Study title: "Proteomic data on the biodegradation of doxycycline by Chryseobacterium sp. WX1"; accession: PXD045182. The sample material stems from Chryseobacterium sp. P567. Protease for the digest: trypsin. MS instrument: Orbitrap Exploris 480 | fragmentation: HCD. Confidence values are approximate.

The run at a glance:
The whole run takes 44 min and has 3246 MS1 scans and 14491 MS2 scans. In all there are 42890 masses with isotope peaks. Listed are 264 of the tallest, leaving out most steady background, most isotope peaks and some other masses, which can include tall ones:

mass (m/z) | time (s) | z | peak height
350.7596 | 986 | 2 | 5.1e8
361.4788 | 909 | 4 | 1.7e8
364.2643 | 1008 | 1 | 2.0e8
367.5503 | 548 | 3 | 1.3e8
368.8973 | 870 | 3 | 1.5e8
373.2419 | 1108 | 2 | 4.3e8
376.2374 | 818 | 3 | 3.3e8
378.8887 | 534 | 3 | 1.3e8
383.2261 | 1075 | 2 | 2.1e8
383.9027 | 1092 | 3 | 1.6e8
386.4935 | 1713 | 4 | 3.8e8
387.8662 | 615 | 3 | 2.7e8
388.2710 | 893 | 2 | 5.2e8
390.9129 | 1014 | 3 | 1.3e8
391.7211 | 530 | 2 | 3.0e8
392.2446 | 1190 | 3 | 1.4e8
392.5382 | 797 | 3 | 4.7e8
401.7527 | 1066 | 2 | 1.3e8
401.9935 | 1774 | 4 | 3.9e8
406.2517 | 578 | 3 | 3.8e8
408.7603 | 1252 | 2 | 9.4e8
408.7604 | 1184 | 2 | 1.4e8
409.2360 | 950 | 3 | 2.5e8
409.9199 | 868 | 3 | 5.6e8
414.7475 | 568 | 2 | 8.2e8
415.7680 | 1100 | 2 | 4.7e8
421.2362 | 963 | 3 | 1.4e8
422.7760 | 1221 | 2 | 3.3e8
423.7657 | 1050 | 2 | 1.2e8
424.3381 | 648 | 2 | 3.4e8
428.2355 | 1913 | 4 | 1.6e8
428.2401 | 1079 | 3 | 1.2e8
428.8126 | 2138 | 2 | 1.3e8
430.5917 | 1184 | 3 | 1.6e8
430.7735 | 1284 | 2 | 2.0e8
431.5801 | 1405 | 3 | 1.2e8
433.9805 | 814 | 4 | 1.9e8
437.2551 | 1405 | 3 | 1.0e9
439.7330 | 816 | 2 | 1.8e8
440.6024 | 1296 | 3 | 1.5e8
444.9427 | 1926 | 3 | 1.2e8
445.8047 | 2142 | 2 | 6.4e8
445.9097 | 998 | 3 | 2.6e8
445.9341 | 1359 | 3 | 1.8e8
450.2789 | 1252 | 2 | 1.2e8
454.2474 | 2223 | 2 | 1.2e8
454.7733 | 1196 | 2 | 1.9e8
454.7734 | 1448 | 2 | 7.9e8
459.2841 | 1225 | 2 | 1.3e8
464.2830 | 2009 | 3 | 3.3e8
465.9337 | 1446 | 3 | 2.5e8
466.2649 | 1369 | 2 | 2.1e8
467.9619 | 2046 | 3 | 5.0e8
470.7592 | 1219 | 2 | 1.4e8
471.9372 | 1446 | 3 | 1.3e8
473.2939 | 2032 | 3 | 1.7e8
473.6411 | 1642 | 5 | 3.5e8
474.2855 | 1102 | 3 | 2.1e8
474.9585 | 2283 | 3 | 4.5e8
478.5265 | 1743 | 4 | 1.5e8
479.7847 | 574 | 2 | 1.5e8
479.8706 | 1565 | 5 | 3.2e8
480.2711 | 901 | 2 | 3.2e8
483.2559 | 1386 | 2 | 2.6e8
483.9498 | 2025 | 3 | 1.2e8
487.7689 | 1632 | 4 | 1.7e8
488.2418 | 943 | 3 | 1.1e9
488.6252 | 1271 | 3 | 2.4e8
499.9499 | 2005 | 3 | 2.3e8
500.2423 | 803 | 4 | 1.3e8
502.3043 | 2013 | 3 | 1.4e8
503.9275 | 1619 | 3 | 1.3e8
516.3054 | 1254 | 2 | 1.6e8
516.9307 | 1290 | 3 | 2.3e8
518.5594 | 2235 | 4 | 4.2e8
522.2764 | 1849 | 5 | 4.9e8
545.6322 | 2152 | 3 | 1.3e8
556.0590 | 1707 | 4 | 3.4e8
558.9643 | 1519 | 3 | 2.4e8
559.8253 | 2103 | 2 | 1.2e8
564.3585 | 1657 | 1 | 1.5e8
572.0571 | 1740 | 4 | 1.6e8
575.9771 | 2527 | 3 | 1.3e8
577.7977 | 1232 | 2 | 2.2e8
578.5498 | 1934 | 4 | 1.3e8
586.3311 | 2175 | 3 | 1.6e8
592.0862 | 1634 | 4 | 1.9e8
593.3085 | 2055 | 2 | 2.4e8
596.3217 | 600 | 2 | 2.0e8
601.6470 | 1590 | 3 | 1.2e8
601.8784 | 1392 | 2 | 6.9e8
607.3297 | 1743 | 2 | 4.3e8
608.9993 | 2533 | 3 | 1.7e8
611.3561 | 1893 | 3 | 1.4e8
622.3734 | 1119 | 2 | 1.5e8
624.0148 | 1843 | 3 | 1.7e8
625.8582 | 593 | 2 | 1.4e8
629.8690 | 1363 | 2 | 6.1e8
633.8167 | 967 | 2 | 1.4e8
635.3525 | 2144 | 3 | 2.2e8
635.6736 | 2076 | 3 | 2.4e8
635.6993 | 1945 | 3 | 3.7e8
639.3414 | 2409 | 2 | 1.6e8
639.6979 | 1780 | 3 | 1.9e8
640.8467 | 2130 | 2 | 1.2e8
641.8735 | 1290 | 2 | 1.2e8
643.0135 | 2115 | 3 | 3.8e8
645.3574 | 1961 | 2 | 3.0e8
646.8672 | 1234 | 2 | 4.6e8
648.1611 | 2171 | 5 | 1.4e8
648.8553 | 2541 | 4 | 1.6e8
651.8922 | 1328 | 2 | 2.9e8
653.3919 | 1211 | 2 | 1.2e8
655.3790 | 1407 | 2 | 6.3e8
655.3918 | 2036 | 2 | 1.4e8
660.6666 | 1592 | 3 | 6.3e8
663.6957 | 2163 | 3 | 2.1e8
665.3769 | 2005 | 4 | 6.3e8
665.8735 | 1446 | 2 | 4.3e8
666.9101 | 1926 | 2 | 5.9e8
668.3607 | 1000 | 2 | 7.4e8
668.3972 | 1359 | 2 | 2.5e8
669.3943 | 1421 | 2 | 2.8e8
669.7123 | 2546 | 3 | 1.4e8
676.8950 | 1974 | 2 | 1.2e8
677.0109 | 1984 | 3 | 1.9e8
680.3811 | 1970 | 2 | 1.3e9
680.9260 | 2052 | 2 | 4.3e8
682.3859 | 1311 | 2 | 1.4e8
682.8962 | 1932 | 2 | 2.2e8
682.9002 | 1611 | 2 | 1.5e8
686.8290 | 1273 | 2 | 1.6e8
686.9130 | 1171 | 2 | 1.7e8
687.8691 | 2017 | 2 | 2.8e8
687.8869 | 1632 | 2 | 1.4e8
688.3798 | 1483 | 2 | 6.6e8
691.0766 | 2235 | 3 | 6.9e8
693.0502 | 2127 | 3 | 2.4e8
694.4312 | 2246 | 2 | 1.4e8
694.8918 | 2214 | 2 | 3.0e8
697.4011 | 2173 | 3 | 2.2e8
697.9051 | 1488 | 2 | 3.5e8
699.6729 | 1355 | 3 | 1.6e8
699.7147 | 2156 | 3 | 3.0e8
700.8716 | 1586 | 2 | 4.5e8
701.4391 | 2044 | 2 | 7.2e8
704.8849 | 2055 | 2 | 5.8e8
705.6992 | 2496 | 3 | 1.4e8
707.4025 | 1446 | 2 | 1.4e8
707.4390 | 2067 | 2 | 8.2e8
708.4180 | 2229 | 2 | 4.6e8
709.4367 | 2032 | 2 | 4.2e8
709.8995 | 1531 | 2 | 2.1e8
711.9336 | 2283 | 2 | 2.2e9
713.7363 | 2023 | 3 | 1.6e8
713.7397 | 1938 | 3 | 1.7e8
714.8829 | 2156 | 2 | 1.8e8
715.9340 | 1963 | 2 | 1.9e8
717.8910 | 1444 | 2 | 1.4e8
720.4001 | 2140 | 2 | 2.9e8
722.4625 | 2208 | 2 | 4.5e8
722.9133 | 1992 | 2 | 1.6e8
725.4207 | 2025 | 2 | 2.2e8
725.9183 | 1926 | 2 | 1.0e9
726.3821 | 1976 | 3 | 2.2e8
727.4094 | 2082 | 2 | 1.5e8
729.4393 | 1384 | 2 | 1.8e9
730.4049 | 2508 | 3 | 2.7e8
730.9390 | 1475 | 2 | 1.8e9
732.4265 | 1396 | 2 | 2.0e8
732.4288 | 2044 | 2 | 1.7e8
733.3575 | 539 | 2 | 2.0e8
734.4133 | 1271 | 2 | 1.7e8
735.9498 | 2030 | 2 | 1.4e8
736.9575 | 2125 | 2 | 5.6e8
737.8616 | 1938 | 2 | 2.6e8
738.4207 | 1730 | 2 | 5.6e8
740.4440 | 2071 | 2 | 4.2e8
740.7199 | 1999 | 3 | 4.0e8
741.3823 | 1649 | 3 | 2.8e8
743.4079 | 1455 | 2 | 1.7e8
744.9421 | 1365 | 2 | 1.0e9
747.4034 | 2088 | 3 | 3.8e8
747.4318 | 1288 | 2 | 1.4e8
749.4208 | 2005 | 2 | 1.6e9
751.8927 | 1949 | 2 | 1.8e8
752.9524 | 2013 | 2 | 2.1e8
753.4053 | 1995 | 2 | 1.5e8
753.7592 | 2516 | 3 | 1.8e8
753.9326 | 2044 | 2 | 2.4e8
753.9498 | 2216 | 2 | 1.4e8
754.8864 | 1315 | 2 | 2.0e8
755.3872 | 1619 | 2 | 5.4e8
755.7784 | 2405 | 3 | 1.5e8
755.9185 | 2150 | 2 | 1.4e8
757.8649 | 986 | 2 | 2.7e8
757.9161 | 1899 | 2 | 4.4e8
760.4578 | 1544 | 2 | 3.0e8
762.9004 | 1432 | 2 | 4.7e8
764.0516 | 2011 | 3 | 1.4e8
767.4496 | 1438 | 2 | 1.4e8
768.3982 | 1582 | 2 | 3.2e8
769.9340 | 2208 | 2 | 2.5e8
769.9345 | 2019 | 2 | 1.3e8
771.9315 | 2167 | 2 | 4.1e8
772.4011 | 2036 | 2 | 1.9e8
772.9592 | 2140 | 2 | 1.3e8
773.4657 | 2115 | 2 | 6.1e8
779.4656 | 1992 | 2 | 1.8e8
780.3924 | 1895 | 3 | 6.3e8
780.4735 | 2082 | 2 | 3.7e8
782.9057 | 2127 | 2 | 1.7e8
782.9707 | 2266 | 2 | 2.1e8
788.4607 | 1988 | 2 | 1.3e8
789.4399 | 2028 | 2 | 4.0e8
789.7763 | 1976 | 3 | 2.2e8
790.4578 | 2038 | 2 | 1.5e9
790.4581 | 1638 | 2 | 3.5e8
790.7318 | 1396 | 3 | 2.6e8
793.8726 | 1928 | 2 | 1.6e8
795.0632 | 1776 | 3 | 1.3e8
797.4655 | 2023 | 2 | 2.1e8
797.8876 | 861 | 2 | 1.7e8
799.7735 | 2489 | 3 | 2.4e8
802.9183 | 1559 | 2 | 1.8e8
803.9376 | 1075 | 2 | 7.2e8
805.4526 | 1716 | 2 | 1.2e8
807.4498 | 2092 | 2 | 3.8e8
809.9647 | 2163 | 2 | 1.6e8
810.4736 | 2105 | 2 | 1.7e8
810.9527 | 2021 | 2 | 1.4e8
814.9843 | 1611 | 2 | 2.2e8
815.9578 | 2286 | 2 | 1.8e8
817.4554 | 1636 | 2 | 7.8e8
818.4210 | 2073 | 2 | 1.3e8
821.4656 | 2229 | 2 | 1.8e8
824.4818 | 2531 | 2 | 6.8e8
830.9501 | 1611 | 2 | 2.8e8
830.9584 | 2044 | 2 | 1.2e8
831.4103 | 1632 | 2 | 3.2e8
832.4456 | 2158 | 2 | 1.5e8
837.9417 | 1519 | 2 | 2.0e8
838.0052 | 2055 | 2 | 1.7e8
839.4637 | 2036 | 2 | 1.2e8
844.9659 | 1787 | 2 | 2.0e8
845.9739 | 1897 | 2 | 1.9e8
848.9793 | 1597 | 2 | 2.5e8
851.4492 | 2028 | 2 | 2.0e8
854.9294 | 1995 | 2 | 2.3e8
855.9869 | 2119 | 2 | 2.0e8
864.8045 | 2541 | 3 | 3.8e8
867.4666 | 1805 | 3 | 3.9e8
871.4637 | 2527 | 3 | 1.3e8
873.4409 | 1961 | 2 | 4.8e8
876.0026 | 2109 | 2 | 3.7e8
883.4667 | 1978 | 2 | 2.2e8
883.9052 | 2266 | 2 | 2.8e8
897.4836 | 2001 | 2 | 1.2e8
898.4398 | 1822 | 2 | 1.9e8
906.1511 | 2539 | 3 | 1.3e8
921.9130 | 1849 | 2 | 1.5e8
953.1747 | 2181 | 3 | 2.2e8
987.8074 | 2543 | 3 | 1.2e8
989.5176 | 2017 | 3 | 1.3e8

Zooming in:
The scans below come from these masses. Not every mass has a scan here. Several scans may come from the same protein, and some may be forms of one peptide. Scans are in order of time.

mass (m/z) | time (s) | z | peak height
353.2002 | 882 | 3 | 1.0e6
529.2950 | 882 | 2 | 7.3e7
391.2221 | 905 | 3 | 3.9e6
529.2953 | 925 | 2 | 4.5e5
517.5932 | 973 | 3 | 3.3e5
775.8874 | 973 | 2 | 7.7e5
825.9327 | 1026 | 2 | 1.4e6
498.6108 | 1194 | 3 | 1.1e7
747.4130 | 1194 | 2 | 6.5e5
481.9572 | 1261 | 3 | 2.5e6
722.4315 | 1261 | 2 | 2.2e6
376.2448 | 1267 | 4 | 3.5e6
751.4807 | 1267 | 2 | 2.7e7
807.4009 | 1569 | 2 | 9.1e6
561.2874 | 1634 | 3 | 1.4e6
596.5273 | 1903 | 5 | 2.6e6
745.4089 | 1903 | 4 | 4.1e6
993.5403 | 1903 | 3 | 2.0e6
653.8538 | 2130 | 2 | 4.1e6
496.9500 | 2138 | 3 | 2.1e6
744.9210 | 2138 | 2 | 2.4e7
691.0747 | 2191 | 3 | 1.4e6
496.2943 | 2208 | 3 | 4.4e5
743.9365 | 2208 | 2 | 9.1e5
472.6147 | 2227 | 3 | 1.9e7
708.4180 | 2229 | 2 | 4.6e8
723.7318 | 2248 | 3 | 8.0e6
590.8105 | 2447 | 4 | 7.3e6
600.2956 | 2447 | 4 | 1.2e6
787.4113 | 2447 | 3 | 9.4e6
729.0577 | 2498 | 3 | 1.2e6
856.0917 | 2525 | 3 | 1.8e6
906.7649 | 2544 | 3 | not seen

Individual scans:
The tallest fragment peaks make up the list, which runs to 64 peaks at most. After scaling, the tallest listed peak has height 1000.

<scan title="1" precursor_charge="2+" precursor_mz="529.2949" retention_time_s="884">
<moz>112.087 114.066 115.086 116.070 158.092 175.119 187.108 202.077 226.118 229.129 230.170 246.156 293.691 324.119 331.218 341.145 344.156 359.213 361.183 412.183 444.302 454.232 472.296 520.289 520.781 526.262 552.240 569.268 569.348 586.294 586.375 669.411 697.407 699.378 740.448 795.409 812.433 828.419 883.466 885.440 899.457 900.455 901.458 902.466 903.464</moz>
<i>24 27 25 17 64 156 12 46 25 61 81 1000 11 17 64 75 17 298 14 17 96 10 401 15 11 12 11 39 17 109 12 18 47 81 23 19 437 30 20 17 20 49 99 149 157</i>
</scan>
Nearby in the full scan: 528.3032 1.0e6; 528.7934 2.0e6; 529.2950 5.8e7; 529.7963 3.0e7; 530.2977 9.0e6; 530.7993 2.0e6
Best candidate: [TMT6plex]-EIPQDAR (99%)
Source protein: Iron-containing alcohol dehydrogenase (EU348_09480, A0A411DM07, Chryseobacterium indologenes)
Peak assignments: 175.119 (y1), 246.156 (y2), 361.183 (y3), 586.294 (y5), 699.378 (y6), 359.213 (b1), 472.296 (b2), 569.348 (b3), 697.407 (b4), 812.433 (b5), 883.466 (b6), 158.092 (y1-NH3), 229.129 (y2-NH3), 344.156 (y3-NH3), 569.268 (y5-NH3), 795.409 (b5-NH3), 331.218 (a1), 444.302 (a2), 669.411 (a4), 520.289 (precursor-H2O^2), 520.781 (precursor-NH3^2), 226.118 (int. PQ), 341.145 (int. PQD), 412.183 (int. PQDA), 454.232 (int. IPQD), 112.087 (Imm-R-NH3), 230.170 (intact tag)

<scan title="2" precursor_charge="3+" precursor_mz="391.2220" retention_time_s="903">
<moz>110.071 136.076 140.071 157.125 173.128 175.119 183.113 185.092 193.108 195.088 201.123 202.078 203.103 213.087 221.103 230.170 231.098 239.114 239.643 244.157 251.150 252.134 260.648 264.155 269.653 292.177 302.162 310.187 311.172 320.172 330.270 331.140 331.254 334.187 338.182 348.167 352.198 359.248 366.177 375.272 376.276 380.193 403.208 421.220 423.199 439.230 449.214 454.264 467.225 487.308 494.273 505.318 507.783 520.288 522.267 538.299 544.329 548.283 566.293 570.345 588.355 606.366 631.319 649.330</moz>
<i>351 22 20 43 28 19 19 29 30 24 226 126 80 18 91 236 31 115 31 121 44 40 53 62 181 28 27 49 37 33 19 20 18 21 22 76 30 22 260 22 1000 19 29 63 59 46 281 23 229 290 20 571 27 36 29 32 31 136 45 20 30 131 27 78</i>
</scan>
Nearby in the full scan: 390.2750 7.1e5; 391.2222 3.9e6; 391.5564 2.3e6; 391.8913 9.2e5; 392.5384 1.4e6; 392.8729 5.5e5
Best candidate: DLHTVTEK[TMT6plex] (99%)
Source protein: Alpha/beta fold hydrolase (EU348_15485, A0A411DQ61, Chryseobacterium indologenes)
Peak assignments: 376.276 (y1), 505.318 (y2), 606.366 (y3), 366.177 (b3), 467.225 (b4), 566.293 (b5), 359.248 (y1-NH3), 487.308 (y2-H2O), 244.157 (y2-H2O^2), 588.355 (y3-H2O), 348.167 (b3-H2O), 449.214 (b4-H2O), 548.283 (b5-H2O), 649.330 (b6-H2O), 201.123 (a2), 338.182 (a3), 439.230 (a4), 538.299 (a5), 203.103 (int. TE-CO), 213.087 (int. TE-H2O), 221.103 (int. HT-H2O), 231.098 (int. TE), 239.114 (int. HT), 251.150 (int. LH), 334.187 (int. LHT-H2O), 352.198 (int. LHT), 110.071 (Imm-H), 230.170 (intact tag)

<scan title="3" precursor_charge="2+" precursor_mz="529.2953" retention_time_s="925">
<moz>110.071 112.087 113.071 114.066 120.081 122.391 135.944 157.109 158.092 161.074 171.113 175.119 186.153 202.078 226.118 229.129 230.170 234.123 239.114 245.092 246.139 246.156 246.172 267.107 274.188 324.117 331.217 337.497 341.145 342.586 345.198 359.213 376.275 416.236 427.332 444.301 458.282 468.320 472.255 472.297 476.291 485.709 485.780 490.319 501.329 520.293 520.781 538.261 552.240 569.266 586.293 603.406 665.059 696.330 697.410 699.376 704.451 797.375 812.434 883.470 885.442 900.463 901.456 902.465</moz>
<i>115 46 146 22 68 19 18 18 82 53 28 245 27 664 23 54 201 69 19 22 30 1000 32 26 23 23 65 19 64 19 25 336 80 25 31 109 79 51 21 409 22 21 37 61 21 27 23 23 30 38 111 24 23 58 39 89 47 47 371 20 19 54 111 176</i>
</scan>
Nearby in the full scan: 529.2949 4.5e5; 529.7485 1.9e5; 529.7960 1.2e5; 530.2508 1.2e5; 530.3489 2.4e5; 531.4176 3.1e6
The same precursor as scan 1. The peaks in common include that scan's b2, b4, b5, b6, y1, y2, y5 and y6.
Best candidate: [TMT6plex]-EIPQDAR (85%)
Source protein: Iron-containing alcohol dehydrogenase (EU348_09480, A0A411DM07, Chryseobacterium indologenes)
Peak assignments: 175.119 (y1), 246.156 (y2), 586.293 (y5), 699.376 (y6), 359.213 (b1), 472.297 (b2), 697.410 (b4), 812.434 (b5), 883.470 (b6), 157.109 (y1-H2O), 158.092 (y1-NH3), 229.129 (y2-NH3), 569.266 (y5-NH3), 331.217 (a1), 444.301 (a2), 520.293 (precursor-H2O^2), 520.781 (precursor-NH3^2), 226.118 (int. PQ), 341.145 (int. PQD), 112.087 (Imm-R-NH3), 230.170 (intact tag)

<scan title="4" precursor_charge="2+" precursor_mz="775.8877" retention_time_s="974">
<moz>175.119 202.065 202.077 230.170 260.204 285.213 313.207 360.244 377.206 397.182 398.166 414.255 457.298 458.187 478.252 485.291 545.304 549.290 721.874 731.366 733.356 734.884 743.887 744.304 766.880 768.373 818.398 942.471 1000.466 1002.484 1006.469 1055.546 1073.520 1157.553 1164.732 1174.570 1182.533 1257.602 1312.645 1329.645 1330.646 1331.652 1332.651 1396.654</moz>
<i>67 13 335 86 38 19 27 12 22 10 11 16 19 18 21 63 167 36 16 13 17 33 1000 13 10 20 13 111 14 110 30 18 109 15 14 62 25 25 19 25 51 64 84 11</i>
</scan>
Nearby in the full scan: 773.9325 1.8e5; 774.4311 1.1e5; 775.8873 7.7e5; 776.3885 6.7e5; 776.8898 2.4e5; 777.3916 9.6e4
Best candidate: [TMT6plex]-M[Oxidation]TAPSSADLQER (99%)
Source protein: Iron-containing alcohol dehydrogenase (EU348_09480, A0A411DM07, Chryseobacterium indologenes)
Peak assignments: 175.119 (y1), 545.304 (y4), 731.366 (y6), 818.398 (y7), 1002.484 (y9), 1073.520 (y10), 1174.570 (y11), 377.206 (b1), 478.252 (b2), 549.290 (b3), 1006.469 (b8), 414.255 (b2-CH4SO), 485.291 (b3-CH4SO), 942.471 (b8-CH4SO), 743.887 (precursor-CH4SO^2), 766.880 (precursor-H2O^2), 458.187 (int. PSSAD), 230.170 (intact tag)

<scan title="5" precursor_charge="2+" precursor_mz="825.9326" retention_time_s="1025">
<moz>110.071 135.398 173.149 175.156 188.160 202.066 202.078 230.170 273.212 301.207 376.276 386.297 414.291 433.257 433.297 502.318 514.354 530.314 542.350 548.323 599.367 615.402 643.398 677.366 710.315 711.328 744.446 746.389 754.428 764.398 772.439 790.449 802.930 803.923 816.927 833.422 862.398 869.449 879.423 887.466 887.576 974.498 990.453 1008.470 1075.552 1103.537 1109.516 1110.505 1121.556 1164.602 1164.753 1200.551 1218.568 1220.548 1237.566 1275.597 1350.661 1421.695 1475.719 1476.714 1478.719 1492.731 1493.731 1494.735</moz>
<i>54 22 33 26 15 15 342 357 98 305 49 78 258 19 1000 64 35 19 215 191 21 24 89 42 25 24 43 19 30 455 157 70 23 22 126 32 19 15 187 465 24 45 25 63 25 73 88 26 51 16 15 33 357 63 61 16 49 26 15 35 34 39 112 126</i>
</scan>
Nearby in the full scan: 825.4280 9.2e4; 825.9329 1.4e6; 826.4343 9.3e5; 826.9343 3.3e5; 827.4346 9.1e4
Best candidate: [TMT6plex]-AIQTEN[Deamidated]SEN[Deamidated]GK[TMT6plex] (99%)
Source protein: Dipeptidyl-peptidase (EU348_18435, A0A411DRR5, Chryseobacterium indologenes)
Peak assignments: 376.276 (y1), 433.297 (y2), 548.323 (y3), 677.366 (y4), 764.398 (y5), 879.423 (y6), 1008.470 (y7), 1109.516 (y8), 1237.566 (y9), 1350.661 (y10), 301.207 (b1), 414.291 (b2), 542.350 (b3), 643.398 (b4), 772.439 (b5), 887.466 (b6), 974.498 (b7), 1103.537 (b8), 1218.568 (b9), 1275.597 (b10), 530.314 (y3-H2O), 746.389 (y5-H2O), 862.398 (y6-NH3), 990.453 (y7-H2O), 1220.548 (y9-NH3), 754.428 (b5-H2O), 869.449 (b6-H2O), 1200.551 (b9-H2O), 273.212 (a1), 386.297 (a2), 514.354 (a3), 615.402 (a4), 744.446 (a5), 1075.552 (a8), 816.927 (precursor-H2O^2), 230.170 (intact tag)

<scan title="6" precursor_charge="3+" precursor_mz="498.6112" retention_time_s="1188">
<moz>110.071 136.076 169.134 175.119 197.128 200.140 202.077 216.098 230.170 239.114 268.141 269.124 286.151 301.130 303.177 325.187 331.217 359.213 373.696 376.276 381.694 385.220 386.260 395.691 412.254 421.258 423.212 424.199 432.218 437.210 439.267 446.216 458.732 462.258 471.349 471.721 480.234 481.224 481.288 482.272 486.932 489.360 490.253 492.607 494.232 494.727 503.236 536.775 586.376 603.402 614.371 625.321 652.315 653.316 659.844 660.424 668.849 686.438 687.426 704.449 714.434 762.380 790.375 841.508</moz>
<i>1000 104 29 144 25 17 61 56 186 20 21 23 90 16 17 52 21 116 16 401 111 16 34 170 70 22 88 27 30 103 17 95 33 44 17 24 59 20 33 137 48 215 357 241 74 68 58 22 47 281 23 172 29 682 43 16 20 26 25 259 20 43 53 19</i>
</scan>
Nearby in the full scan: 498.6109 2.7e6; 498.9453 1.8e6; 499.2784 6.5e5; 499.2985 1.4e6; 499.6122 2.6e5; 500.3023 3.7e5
Best candidate: [TMT6plex]-EMYHTNIK[TMT6plex] (99%)
Source protein: NAD-dependent epimerase/dehydratase family protein (EU348_03700, A0A411DIW4, Chryseobacterium indologenes)
Peak assignments: 376.276 (y1), 489.360 (y2), 603.402 (y3), 704.449 (y4), 841.508 (y5), 421.258 (y5^2), 359.213 (b1), 490.253 (b2), 653.316 (b3), 790.375 (b4), 395.691 (b4^2), 446.216 (b5^2), 503.236 (b6^2), 471.349 (y2-H2O), 586.376 (y3-NH3), 686.438 (y4-H2O), 687.426 (y4-NH3), 412.254 (y5-H2O^2), 437.210 (b5-H2O^2), 494.232 (b6-H2O^2), 494.727 (b6-NH3^2), 331.217 (a1), 462.258 (a2), 625.321 (a3), 762.380 (a4), 492.607 (precursor-H2O^3), 216.098 (int. TN), 239.114 (int. HT), 301.130 (int. YH), 110.071 (Imm-H), 136.076 (Imm-Y), 230.170 (intact tag)

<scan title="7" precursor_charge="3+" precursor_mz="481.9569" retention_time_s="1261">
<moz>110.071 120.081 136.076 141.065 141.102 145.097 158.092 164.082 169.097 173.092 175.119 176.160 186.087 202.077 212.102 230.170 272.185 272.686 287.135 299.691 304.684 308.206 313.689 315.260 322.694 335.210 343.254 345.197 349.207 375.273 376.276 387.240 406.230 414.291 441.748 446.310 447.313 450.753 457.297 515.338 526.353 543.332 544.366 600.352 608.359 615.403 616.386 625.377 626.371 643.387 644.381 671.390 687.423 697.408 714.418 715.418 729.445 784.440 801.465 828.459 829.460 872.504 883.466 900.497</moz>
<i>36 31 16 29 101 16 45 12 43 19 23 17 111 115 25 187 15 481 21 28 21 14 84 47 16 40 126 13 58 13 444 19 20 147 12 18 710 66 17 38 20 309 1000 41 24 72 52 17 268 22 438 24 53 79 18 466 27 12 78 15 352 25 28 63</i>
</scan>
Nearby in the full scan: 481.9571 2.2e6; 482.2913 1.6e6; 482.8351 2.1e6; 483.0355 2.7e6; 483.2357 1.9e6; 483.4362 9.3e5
Best candidate: [TMT6plex]-IAETANAPAK[TMT6plex] (99%)
Source protein: Large ribosomal subunit protein uL10 (rplJ, A0A411DI83, Chryseobacterium indologenes)
Peak assignments: 376.276 (y1), 447.313 (y2), 544.366 (y3), 272.686 (y3^2), 615.403 (y4), 308.206 (y4^2), 729.445 (y5), 343.254 (b1), 414.291 (b2), 543.332 (b3), 644.381 (b4), 715.418 (b5), 829.460 (b6), 900.497 (b7), 526.353 (y3-H2O), 299.691 (y4-NH3^2), 626.371 (b4-H2O), 697.408 (b5-H2O), 883.466 (b7-NH3), 315.260 (a1), 515.338 (a3), 616.386 (a4), 687.423 (a5), 801.465 (a6), 872.504 (a7), 141.102 (int. AP-CO), 145.097 (int. TA-CO), 158.092 (int. AN-CO), 169.097 (int. AP), 173.092 (int. TA), 186.087 (int. AN), 287.135 (int. TAN), 230.170 (intact tag)

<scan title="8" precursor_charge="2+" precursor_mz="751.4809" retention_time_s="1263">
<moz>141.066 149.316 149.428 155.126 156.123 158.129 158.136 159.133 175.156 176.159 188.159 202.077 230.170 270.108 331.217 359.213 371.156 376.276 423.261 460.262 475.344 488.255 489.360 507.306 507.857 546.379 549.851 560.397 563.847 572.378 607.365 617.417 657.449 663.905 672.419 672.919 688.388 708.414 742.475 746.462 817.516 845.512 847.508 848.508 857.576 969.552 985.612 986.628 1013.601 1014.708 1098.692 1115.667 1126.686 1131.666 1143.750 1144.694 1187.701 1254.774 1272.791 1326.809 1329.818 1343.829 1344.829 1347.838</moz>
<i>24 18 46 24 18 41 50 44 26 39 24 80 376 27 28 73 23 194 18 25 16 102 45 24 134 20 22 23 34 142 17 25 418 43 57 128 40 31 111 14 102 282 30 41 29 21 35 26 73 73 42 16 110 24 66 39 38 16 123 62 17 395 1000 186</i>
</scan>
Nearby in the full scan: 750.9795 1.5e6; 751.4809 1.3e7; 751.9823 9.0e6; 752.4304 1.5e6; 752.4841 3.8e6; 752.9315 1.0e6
Best candidate: [TMT6plex]-EEK[TMT6plex]PALK[TMT6plex] (98%)
Source protein: Large ribosomal subunit protein uL10 (rplJ, A0A411DI83, Chryseobacterium indologenes)
Peak assignments: 376.276 (y1), 489.360 (y2), 560.397 (y3), 657.449 (y4), 1014.708 (y5), 507.857 (y5^2), 1143.750 (y6), 572.378 (y6^2), 359.213 (b1), 488.255 (b2), 845.512 (b3), 1013.601 (b5), 507.306 (b5^2), 1126.686 (b6), 563.847 (b6^2), 331.217 (a1), 460.262 (a2), 817.516 (a3), 985.612 (a5), 1098.692 (a6), 742.475 (precursor-H2O^2), 230.170 (intact tag)

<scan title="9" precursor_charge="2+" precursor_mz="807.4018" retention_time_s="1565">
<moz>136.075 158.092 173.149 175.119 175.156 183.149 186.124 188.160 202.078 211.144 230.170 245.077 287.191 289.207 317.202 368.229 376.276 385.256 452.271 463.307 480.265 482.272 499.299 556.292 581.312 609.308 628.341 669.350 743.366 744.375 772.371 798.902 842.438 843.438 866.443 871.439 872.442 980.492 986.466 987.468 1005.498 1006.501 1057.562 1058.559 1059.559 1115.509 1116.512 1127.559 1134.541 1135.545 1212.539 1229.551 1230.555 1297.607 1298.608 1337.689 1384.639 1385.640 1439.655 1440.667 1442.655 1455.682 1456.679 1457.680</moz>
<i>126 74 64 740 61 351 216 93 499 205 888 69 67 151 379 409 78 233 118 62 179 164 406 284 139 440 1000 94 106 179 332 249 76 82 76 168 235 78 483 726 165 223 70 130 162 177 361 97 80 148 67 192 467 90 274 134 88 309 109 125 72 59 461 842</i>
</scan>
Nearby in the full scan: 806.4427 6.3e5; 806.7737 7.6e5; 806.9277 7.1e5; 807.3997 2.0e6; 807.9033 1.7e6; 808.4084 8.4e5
Best candidate: [TMT6plex]-SYEYVDENPIR (99%)
Source protein: Kinase (EU348_05420, A0A411DJW4, Chryseobacterium indologenes)
Peak assignments: 175.119 (y1), 385.256 (y3), 499.299 (y4), 628.341 (y5), 743.366 (y6), 842.438 (y7), 1005.498 (y8), 1134.541 (y9), 1297.607 (y10), 317.202 (b1), 480.265 (b2), 609.308 (b3), 772.371 (b4), 871.439 (b5), 986.466 (b6), 1115.509 (b7), 1229.551 (b8), 158.092 (y1-NH3), 368.229 (y3-NH3), 482.272 (y4-NH3), 289.207 (a1), 452.271 (a2), 581.312 (a3), 744.375 (a4), 183.149 (int. PI-CO), 211.144 (int. PI), 245.077 (int. DE), 136.075 (Imm-Y), 230.170 (intact tag), 843.438 (y7 isotope)

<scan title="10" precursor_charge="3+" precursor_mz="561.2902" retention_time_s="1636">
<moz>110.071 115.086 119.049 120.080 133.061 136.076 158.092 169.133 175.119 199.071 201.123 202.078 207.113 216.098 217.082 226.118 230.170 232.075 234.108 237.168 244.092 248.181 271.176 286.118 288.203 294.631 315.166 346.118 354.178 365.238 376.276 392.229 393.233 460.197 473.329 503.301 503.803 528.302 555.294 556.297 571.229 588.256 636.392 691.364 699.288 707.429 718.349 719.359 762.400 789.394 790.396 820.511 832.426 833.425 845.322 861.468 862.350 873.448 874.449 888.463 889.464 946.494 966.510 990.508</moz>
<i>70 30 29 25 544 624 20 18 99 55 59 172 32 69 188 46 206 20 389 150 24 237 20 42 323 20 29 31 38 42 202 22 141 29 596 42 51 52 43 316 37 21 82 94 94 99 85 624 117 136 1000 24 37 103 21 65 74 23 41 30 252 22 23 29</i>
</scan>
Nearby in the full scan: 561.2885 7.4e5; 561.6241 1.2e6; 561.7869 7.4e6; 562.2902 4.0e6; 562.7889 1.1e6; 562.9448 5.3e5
Best candidate: AC[Carbamidomethyl]GGPQQYIAYPK[TMT6plex] (99%)
Source protein: Lipoprotein (EU348_05975, A0A411DK64, Chryseobacterium indologenes)
Peak assignments: 376.276 (y1), 473.329 (y2), 237.168 (y2^2), 636.392 (y3), 707.429 (y4), 820.511 (y5), 232.075 (b2), 346.118 (b4), 571.229 (b6), 699.288 (b7), 862.350 (b8), 845.322 (b8-NH3), 354.178 (int. PQQ), 136.076 (Imm-Y), 230.170 (intact tag)

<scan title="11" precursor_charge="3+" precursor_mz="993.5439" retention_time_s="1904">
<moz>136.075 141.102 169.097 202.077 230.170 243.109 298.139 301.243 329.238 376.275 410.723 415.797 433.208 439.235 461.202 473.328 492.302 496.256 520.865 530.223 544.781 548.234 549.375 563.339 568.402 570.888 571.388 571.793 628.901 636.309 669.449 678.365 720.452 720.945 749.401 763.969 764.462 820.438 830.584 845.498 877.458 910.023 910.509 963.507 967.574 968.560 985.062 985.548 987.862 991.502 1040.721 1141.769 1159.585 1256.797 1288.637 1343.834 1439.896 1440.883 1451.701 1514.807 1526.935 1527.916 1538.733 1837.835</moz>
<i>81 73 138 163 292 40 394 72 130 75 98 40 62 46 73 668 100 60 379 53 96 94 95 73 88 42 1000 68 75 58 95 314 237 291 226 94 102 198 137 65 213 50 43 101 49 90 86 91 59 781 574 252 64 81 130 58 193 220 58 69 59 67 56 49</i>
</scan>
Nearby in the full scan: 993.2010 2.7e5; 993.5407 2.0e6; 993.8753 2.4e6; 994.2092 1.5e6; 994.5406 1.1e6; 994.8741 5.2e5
Best candidate: [TMT6plex]-VYADAAGNPAEYSPSN[Deamidated]TPLK[TMT6plex]PK[TMT6plex] (98%)
Source protein: Dipeptidyl-peptidase (EU348_18435, A0A411DRR5, Chryseobacterium indologenes)
Peak assignments: 376.275 (y1), 473.328 (y2), 830.584 (y3), 415.797 (y3^2), 1040.721 (y5), 520.865 (y5^2), 1141.769 (y6), 571.388 (y6^2), 1256.797 (y7), 628.901 (y7^2), 1343.834 (y8), 1440.883 (y9), 720.945 (y9^2), 1527.916 (y10), 764.462 (y10^2), 910.509 (y12^2), 329.238 (b1), 492.302 (b2), 563.339 (b3), 678.365 (b4), 749.401 (b5), 820.438 (b6), 877.458 (b7), 991.502 (b8), 1159.585 (b10), 1288.637 (b11), 1451.701 (b12), 1538.733 (b13), 1837.835 (b16), 985.548 (y14-H2O^2), 301.243 (a1), 963.507 (a8), 987.862 (precursor-NH3^3), 141.102 (int. PA-CO), 169.097 (int. PA), 243.109 (int. AGN), 298.139 (int. PAE), 461.202 (int. PAEY), 548.234 (int. PAEYS), 568.402 (int. PLK[TMT6plex]), 669.449 (int. TPLK[TMT6plex]), 136.075 (Imm-Y), 230.170 (intact tag)

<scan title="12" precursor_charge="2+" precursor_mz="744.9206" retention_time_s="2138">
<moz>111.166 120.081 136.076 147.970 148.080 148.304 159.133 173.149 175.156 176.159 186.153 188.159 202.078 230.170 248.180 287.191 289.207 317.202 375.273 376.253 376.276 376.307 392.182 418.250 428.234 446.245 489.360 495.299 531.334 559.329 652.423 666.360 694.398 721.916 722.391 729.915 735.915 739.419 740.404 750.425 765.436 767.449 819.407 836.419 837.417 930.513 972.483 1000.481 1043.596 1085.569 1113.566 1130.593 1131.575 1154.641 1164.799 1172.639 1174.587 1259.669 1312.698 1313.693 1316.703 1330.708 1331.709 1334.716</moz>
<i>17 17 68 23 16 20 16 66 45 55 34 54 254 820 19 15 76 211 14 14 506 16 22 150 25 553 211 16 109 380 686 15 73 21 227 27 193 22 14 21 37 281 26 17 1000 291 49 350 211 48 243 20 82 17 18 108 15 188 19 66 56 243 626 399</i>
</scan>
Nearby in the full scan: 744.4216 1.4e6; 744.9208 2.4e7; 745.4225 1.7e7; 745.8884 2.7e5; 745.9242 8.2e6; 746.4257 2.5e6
Best candidate: [TMT6plex]-SELYDYLK[TMT6plex] (99%)
Source protein: UDP-N-acetylmuramoyl-tripeptide--D-alanyl-D-alanine ligase (murF, A0A1N7Q9R4, Chryseobacterium gambrini)
Peak assignments: 376.276 (y1), 489.360 (y2), 652.423 (y3), 767.449 (y4), 930.513 (y5), 1043.596 (y6), 1172.639 (y7), 317.202 (b1), 446.245 (b2), 559.329 (b3), 722.391 (b4), 837.417 (b5), 1000.481 (b6), 1113.566 (b7), 750.425 (y4-NH3), 428.234 (b2-H2O), 819.407 (b5-H2O), 289.207 (a1), 418.250 (a2), 531.334 (a3), 694.398 (a4), 972.483 (a6), 1085.569 (a7), 735.915 (precursor-H2O^2), 392.182 (int. LYD), 136.076 (Imm-Y), 230.170 (intact tag)

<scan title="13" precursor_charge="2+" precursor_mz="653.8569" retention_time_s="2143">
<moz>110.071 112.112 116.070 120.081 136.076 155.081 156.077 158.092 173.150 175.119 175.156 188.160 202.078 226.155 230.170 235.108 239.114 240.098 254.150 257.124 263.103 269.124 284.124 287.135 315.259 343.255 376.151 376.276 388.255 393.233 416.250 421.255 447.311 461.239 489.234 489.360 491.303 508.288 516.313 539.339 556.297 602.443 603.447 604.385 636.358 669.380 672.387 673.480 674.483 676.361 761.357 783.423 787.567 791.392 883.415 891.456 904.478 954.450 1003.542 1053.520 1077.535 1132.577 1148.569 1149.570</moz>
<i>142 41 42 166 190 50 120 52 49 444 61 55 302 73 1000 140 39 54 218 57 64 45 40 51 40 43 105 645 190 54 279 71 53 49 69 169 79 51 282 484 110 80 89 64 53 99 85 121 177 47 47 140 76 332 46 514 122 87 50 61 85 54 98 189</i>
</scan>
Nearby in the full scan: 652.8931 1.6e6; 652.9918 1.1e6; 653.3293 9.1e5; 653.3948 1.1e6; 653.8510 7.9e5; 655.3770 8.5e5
Best candidate: [TMT6plex]-WPYDIVER (70%)
Source protein: Kinase (EU348_05420, A0A411DJW4, Chryseobacterium indologenes), if the peptide is right
Peak assignments: 175.119 (y1), 516.313 (y4), 891.456 (y7), 416.250 (b1), 676.361 (b3), 791.392 (b4), 904.478 (b5), 1003.542 (b6), 1132.577 (b7), 158.092 (y1-NH3), 287.135 (y2-NH3), 388.255 (a1), 376.151 (int. PYD), 489.234 (int. PYDI), 136.076 (Imm-Y), 230.170 (intact tag)

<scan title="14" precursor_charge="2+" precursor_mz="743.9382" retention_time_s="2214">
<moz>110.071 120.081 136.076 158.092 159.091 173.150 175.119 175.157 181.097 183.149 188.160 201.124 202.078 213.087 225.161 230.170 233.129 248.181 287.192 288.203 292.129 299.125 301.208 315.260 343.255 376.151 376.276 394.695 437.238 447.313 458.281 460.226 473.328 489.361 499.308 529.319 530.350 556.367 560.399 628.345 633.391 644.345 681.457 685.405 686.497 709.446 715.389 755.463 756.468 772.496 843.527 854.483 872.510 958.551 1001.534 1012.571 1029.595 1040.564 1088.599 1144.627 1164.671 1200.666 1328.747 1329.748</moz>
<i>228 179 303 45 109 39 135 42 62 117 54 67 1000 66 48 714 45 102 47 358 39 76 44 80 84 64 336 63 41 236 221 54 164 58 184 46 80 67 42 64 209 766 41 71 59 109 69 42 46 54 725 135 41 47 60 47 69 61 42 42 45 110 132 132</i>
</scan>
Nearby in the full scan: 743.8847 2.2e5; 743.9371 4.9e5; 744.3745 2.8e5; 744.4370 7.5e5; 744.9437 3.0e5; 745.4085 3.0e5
Best candidate: [TMT6plex]-LDADPLWK[TMT6plex]A (99%)
Source protein: Dipeptidyl-peptidase (EU348_18435, A0A411DRR5, Chryseobacterium indologenes)
Peak assignments: 447.313 (y2), 633.391 (y3), 843.527 (y5), 958.551 (y6), 1029.595 (y7), 1144.627 (y8), 343.255 (b1), 458.281 (b2), 529.319 (b3), 644.345 (b4), 854.483 (b6), 1040.564 (b7), 1012.571 (y7-NH3), 315.260 (a1), 159.091 (Imm-W), 230.170 (intact tag)

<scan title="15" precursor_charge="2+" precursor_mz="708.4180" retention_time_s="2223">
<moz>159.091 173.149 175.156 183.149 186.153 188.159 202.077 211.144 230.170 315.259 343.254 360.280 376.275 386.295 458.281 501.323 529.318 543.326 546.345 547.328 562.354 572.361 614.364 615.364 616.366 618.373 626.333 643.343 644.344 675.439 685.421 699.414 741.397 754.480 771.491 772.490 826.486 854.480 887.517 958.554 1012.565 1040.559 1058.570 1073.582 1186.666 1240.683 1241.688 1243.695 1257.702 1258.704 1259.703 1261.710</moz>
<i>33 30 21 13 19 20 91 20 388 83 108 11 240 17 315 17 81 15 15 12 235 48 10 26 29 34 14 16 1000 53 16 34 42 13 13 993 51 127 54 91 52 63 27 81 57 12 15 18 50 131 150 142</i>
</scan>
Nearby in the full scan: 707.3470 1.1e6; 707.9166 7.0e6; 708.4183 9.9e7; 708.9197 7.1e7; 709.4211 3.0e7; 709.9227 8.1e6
Relative to scan 14, this peptide measures about 71.04 Da lighter. Shared peaks include scan 14's b1, b2, b3, b4, b6 and b7. Moved by the same mass: that scan's y2 to 376.275 (y1 here), y3 to 562.354 (y2 here), y5 to 772.490 (y4 here), y6 to 887.517 (y5 here), y7 to 958.554 (y6 here).
Best candidate: [TMT6plex]-LDADPLWK[TMT6plex] (99%)
Source protein: Dipeptidyl-peptidase (EU348_18435, A0A411DRR5, Chryseobacterium indologenes)
Peak assignments: 376.275 (y1), 562.354 (y2), 675.439 (y3), 772.490 (y4), 887.517 (y5), 958.554 (y6), 1073.582 (y7), 343.254 (b1), 458.281 (b2), 529.318 (b3), 644.344 (b4), 741.397 (b5), 854.480 (b6), 1040.559 (b7), 754.480 (y4-H2O), 626.333 (b4-H2O), 315.259 (a1), 501.323 (a3), 826.486 (a6), 1012.565 (a7), 699.414 (precursor-H2O^2), 183.149 (int. PL-CO), 211.144 (int. PL), 159.091 (Imm-W), 230.170 (intact tag)

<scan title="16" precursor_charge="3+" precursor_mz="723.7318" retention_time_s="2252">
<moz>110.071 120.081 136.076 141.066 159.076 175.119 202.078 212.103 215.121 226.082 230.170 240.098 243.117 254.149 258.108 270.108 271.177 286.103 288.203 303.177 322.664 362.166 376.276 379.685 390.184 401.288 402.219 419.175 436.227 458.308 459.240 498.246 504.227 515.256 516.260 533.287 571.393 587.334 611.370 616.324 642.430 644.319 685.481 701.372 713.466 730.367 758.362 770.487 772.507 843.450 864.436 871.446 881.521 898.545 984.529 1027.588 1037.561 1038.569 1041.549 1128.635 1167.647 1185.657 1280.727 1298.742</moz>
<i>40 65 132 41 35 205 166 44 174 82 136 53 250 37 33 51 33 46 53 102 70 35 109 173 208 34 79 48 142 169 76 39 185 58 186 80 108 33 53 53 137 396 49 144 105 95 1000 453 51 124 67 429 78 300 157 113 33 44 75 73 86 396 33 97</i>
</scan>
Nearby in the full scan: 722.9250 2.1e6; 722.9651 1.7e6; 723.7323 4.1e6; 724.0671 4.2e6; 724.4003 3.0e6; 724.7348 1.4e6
Best candidate: [TMT6plex]-GDGGQNLLGTEQGAALGLIR (99%)
Source protein: PIG-L family deacetylase (EG352_07990, A0AAD1DV21, Chryseobacterium indologenes)
Peak assignments: 175.119 (y1), 288.203 (y2), 401.288 (y3), 458.308 (y4), 571.393 (y5), 642.430 (y6), 713.466 (y7), 770.487 (y8), 898.545 (y9), 1027.588 (y10), 1128.635 (y11), 1185.657 (y12), 1298.742 (y13), 402.219 (b2), 459.240 (b3), 516.260 (b4), 644.319 (b5), 758.362 (b6), 871.446 (b7), 984.529 (b8), 1041.549 (b9), 271.177 (y2-NH3), 881.521 (y9-NH3), 1167.647 (y12-H2O), 1280.727 (y13-H2O), 498.246 (b4-H2O), 616.324 (a5), 730.367 (a6), 843.450 (a7), 141.066 (int. GT-H2O), 159.076 (int. GT), 240.098 (int. EQ-H2O), 258.108 (int. EQ), 230.170 (intact tag)

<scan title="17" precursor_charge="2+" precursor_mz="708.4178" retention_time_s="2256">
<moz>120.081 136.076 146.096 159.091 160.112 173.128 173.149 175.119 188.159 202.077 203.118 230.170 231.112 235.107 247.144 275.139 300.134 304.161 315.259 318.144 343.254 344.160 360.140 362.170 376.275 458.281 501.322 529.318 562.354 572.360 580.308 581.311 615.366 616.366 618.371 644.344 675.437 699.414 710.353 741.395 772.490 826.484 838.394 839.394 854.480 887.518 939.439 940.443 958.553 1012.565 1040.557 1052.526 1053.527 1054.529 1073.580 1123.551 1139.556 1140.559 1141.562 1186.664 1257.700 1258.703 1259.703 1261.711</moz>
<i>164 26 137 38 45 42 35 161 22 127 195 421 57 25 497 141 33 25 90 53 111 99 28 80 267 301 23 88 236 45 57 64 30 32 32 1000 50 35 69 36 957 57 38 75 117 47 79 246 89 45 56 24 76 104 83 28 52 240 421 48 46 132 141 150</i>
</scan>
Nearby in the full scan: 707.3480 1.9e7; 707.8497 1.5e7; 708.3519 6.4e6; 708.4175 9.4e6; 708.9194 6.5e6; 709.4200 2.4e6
The same precursor as scan 15. The peaks in common include scan 15's b7, y1, y2, y3, y4, y5, y6 and y7.
Best candidate: [TMT6plex]-LDADPLWK[TMT6plex] (99%)
Source protein: Dipeptidyl-peptidase (EU348_18435, A0A411DRR5, Chryseobacterium indologenes)
Peak assignments: 376.275 (y1), 562.354 (y2), 675.437 (y3), 772.490 (y4), 887.518 (y5), 958.553 (y6), 1073.580 (y7), 343.254 (b1), 458.281 (b2), 529.318 (b3), 644.344 (b4), 741.395 (b5), 854.480 (b6), 1040.557 (b7), 315.259 (a1), 501.322 (a3), 826.484 (a6), 1012.565 (a7), 699.414 (precursor-H2O^2), 159.091 (Imm-W), 230.170 (intact tag)

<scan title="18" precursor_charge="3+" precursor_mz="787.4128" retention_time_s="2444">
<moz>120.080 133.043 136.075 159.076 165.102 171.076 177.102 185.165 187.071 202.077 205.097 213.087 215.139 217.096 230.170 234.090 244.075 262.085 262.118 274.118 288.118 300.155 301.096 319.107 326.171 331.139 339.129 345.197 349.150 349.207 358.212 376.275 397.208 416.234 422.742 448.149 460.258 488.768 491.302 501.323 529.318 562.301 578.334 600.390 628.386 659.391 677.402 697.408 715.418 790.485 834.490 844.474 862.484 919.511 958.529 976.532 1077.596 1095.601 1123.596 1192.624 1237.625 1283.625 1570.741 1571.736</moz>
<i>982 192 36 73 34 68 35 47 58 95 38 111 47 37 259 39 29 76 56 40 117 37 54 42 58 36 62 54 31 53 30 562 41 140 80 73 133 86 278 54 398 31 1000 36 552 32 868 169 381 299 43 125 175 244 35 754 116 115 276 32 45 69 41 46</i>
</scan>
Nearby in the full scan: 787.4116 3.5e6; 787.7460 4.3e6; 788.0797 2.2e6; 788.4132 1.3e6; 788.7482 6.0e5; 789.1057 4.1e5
Best candidate: [TMT6plex]-DAIVSFGGFC[Carbamidomethyl]TGEIVSDK[TMT6plex] (99%)
Source protein: Dipeptidyl-peptidase (EU348_18435, A0A411DRR5, Chryseobacterium indologenes)
Peak assignments: 376.275 (y1), 491.302 (y2), 578.334 (y3), 677.402 (y4), 790.485 (y5), 1077.596 (y8), 1237.625 (y9), 345.197 (b1), 416.234 (b2), 529.318 (b3), 628.386 (b4), 715.418 (b5), 862.484 (b6), 919.511 (b7), 976.532 (b8), 1123.596 (b9), 1283.625 (b10), 1570.741 (b13), 659.391 (y4-H2O), 697.408 (b5-H2O), 844.474 (b6-H2O), 501.323 (a3), 600.390 (a4), 834.490 (a6), 1095.601 (a9), 159.076 (int. TG), 177.102 (int. FG-CO), 187.071 (int. GE), 205.097 (int. FG), 234.090 (int. C[Carbamidomethyl]T-CO), 244.075 (int. C[Carbamidomethyl]T-H2O), 262.085 (int. C[Carbamidomethyl]T), 262.118 (int. FGG), 288.118 (int. TGE), 300.155 (int. GEI), 301.096 (int. C[Carbamidomethyl]TG-H2O), 319.107 (int. C[Carbamidomethyl]TG), 349.150 (int. SFGG), 448.149 (int. C[Carbamidomethyl]TGE), 120.080 (Imm-F), 133.043 (Imm-C(cam)), 230.170 (intact tag), 1571.736 (b13 isotope)

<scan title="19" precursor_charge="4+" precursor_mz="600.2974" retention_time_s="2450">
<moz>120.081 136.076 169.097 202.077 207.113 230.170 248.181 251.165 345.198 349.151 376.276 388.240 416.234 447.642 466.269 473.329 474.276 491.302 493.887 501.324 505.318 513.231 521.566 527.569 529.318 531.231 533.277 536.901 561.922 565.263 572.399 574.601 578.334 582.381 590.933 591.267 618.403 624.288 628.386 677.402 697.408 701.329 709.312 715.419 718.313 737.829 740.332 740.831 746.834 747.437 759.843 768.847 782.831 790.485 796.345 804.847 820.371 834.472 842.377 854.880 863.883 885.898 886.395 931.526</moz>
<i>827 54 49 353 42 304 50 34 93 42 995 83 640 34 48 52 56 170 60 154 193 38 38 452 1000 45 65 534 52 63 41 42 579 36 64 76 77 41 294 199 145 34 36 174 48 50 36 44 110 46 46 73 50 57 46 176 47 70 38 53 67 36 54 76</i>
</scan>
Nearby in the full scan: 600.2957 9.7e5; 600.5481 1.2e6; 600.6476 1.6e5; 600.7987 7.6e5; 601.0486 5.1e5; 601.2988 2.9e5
Against scan 18, this peptide measures about 37.94 Da heavier. Recurring here: scan 18's b3, b4, b5, y1, y2, y3, y4 and y5.
Best candidate: [TMT6plex]-DAIVSFGGFC[Carbamidomethyl]TGEIVSDK[TMT6plex] and a calcium ion in place of two protons (+37.947 Da), position not fixed by the fragments (90%)
Source protein: Dipeptidyl-peptidase (EU348_18435, A0A411DRR5, Chryseobacterium indologenes)
Peak assignments: 376.276 (y1), 491.302 (y2), 578.334 (y3), 677.402 (y4), 790.485 (y5), 740.332 (y11^2), 768.847 (y12^2), 842.377 (y13^2), 885.898 (y14^2), 345.198 (b1), 416.234 (b2), 529.318 (b3), 628.386 (b4), 715.419 (b5), 474.276 (y2-NH3), 759.843 (y12-H2O^2), 697.408 (b5-H2O), 388.240 (a2), 501.324 (a3), 349.151 (int. SFGG), 120.081 (Imm-F), 230.170 (intact tag), 740.831 (y11^2 isotope), 886.395 (y14^2 isotope)

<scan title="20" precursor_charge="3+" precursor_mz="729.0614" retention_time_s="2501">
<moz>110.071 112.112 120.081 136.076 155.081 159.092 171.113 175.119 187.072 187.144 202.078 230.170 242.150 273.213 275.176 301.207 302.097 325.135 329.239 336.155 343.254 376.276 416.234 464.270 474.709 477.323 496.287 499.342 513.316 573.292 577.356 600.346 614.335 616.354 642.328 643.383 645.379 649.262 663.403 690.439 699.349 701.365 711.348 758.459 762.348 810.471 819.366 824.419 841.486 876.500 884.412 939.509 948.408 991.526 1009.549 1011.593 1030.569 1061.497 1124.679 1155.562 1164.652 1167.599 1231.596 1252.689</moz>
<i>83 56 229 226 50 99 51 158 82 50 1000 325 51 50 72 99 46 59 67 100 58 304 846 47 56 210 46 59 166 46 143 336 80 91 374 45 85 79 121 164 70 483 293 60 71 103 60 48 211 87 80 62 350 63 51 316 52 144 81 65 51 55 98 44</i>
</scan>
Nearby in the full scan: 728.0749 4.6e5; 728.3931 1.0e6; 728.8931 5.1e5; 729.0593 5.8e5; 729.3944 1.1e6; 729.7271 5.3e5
Best candidate: SREEM[Oxidation]IGEIIGLLQSPIQR (99%)
Source protein: Large ribosomal subunit protein uL10 (rplJ, A0A411DI83, Chryseobacterium indologenes)
Peak assignments: 175.119 (y1), 513.316 (y4), 600.346 (y5), 841.486 (y7), 1011.593 (y9), 1124.679 (y10), 649.262 (b5), 325.135 (b5^2), 762.348 (b6), 819.366 (b7), 948.408 (b8), 474.709 (b8^2), 1061.497 (b9), 1231.596 (b11), 496.287 (y4-NH3), 884.412 (b8-CH4SO), 1167.599 (b11-CH4SO)

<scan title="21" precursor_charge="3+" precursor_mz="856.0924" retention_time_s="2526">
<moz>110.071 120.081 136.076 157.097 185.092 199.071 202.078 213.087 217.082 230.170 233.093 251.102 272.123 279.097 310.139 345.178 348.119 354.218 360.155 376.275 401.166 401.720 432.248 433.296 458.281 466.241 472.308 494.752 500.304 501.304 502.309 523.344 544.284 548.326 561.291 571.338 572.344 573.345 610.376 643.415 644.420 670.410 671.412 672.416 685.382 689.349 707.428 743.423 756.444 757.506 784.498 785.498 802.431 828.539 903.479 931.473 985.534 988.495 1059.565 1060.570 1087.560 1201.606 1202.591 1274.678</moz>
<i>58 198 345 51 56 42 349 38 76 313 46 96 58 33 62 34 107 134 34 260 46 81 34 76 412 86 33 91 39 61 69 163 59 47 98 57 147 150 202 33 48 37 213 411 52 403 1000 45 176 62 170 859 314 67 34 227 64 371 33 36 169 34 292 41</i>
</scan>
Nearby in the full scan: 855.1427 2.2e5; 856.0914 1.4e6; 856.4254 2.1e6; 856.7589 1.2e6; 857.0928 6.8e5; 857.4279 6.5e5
Best candidate: [TMT6plex]-AMEQIEGVDYSEMFPSFK[TMT6plex] (99%)
Source protein: Large ribosomal subunit protein uL10 (rplJ, A0A411DI83, Chryseobacterium indologenes)
Peak assignments: 376.275 (y1), 523.344 (y2), 610.376 (y3), 707.428 (y4), 354.218 (y4^2), 985.534 (y6), 1201.606 (y8), 432.248 (b2), 561.291 (b3), 689.349 (b4), 802.431 (b5), 931.473 (b6), 988.495 (b7), 1087.560 (b8), 1202.591 (b9), 903.479 (a6), 1059.565 (a8), 157.097 (int. GV), 185.092 (int. PS), 199.071 (int. SE-H2O), 217.082 (int. SE), 233.093 (int. YS-H2O), 251.102 (int. YS), 272.123 (int. GVD), 279.097 (int. DY), 348.119 (int. SEM), 401.166 (int. EGVD), 120.081 (Imm-F), 136.076 (Imm-Y), 230.170 (intact tag), 1060.570 (a8 isotope)

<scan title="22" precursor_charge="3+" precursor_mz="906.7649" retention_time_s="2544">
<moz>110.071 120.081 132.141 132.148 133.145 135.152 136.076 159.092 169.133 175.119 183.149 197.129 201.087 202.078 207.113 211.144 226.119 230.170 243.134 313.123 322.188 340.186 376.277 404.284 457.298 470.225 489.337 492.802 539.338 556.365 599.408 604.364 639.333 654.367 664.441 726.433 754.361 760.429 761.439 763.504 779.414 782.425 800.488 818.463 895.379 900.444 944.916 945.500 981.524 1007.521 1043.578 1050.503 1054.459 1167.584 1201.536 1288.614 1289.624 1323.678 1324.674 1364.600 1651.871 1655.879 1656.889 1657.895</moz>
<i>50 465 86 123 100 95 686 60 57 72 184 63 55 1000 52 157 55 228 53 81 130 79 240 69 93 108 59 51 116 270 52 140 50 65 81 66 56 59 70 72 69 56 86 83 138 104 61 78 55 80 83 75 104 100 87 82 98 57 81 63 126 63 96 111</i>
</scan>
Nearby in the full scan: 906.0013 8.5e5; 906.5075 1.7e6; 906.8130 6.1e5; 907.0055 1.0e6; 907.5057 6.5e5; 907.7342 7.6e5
Best candidate: [TMT6plex]-DFFN[Deamidated]GNEFYYFVYQDYK[TMT6plex] (95%)
Source protein: Dipeptidyl-peptidase (EU348_18435, A0A411DRR5, Chryseobacterium indologenes)
Peak assignments: 376.277 (y1), 539.338 (y2), 654.367 (y3), 782.425 (y4), 639.333 (b3), 754.361 (b4), 1054.459 (b7), 1201.536 (b8), 1364.600 (b9), 120.081 (Imm-F), 136.076 (Imm-Y), 230.170 (intact tag)

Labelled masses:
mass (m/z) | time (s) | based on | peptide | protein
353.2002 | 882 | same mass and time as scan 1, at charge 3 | [TMT6plex]-EIPQDAR | Iron-containing alcohol dehydrogenase (A0A411DM07)
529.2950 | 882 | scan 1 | [TMT6plex]-EIPQDAR | Iron-containing alcohol dehydrogenase (A0A411DM07)
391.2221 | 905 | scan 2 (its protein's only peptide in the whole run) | DLHTVTEK[TMT6plex] | Alpha/beta fold hydrolase (A0A411DQ61) (rests on one peptide)
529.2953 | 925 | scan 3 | [TMT6plex]-EIPQDAR | Iron-containing alcohol dehydrogenase (A0A411DM07)
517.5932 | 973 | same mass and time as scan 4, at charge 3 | [TMT6plex]-M[Oxidation]TAPSSADLQER | Iron-containing alcohol dehydrogenase (A0A411DM07)
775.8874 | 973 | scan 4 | [TMT6plex]-M[Oxidation]TAPSSADLQER | Iron-containing alcohol dehydrogenase (A0A411DM07)
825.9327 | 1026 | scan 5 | [TMT6plex]-AIQTEN[Deamidated]SEN[Deamidated]GK[TMT6plex] | Dipeptidyl-peptidase (A0A411DRR5)
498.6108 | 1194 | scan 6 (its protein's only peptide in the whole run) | [TMT6plex]-EMYHTNIK[TMT6plex] | NAD-dependent epimerase/dehydratase family protein (A0A411DIW4) (rests on one peptide)
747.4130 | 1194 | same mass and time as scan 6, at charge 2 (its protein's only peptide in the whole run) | [TMT6plex]-EMYHTNIK[TMT6plex] | NAD-dependent epimerase/dehydratase family protein (A0A411DIW4) (rests on one peptide)
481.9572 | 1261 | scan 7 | [TMT6plex]-IAETANAPAK[TMT6plex] | rplJ
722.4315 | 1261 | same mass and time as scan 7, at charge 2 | [TMT6plex]-IAETANAPAK[TMT6plex] | rplJ
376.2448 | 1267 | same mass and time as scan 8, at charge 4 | [TMT6plex]-EEK[TMT6plex]PALK[TMT6plex] | rplJ
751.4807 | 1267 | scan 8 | [TMT6plex]-EEK[TMT6plex]PALK[TMT6plex] | rplJ
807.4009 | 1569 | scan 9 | [TMT6plex]-SYEYVDENPIR | Kinase (A0A411DJW4)
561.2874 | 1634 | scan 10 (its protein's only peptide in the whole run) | AC[Carbamidomethyl]GGPQQYIAYPK[TMT6plex] | Lipoprotein (A0A411DK64) (rests on one peptide)
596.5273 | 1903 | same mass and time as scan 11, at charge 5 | [TMT6plex]-VYADAAGNPAEYSPSN[Deamidated]TPLK[TMT6plex]PK[TMT6plex] | Dipeptidyl-peptidase (A0A411DRR5)
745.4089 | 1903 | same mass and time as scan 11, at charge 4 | [TMT6plex]-VYADAAGNPAEYSPSN[Deamidated]TPLK[TMT6plex]PK[TMT6plex] | Dipeptidyl-peptidase (A0A411DRR5)
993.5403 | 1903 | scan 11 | [TMT6plex]-VYADAAGNPAEYSPSN[Deamidated]TPLK[TMT6plex]PK[TMT6plex] | Dipeptidyl-peptidase (A0A411DRR5)
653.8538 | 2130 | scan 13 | [TMT6plex]-WPYDIVER (uncertain) | Kinase (A0A411DJW4), if the peptide is right
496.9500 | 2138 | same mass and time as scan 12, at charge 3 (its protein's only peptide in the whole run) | [TMT6plex]-SELYDYLK[TMT6plex] | murF (rests on one peptide)
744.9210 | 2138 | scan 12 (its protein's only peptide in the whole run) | [TMT6plex]-SELYDYLK[TMT6plex] | murF (rests on one peptide)
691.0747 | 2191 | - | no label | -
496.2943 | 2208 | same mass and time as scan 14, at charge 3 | [TMT6plex]-LDADPLWK[TMT6plex]A | Dipeptidyl-peptidase (A0A411DRR5)
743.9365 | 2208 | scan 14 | [TMT6plex]-LDADPLWK[TMT6plex]A | Dipeptidyl-peptidase (A0A411DRR5)
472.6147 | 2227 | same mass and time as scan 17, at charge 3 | [TMT6plex]-LDADPLWK[TMT6plex] | Dipeptidyl-peptidase (A0A411DRR5)
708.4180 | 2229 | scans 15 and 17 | [TMT6plex]-LDADPLWK[TMT6plex] | Dipeptidyl-peptidase (A0A411DRR5)
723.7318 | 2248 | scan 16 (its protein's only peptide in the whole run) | [TMT6plex]-GDGGQNLLGTEQGAALGLIR | PIG-L family deacetylase (A0AAD1DV21) (rests on one peptide)
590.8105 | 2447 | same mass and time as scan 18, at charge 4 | [TMT6plex]-DAIVSFGGFC[Carbamidomethyl]TGEIVSDK[TMT6plex] | Dipeptidyl-peptidase (A0A411DRR5)
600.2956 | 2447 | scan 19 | [TMT6plex]-DAIVSFGGFC[Carbamidomethyl]TGEIVSDK[TMT6plex] plus a calcium ion in place of two protons (+37.947 Da), site not determined | Dipeptidyl-peptidase (A0A411DRR5)
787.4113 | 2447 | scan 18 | [TMT6plex]-DAIVSFGGFC[Carbamidomethyl]TGEIVSDK[TMT6plex] | Dipeptidyl-peptidase (A0A411DRR5)
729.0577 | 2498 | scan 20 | SREEM[Oxidation]IGEIIGLLQSPIQR | rplJ
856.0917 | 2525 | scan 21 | [TMT6plex]-AMEQIEGVDYSEMFPSFK[TMT6plex] | rplJ
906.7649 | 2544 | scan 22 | [TMT6plex]-DFFN[Deamidated]GNEFYYFVYQDYK[TMT6plex] | Dipeptidyl-peptidase (A0A411DRR5)

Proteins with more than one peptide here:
- Scans 1, 3 and 4: 2 peptides of Iron-containing alcohol dehydrogenase (EU348_09480, A0A411DM07, Chryseobacterium indologenes). These scans cover residues 25-31 and 203-214 of its 387 residues.
- Scans 5, 11, 14, 15, 17, 18, 19 and 22: 6 peptides of Dipeptidyl-peptidase (EU348_18435, A0A411DRR5, Chryseobacterium indologenes). These scans cover residues 59-76, 157-167, 174-190, 226-247 and 504-512 of its 734 residues.
- Scans 7, 8, 20 and 21: 4 peptides of Large ribosomal subunit protein uL10 (rplJ, A0A411DI83, Chryseobacterium indologenes). These scans cover residues 61-78, 85-94, 103-109 and 132-150 of its 195 residues.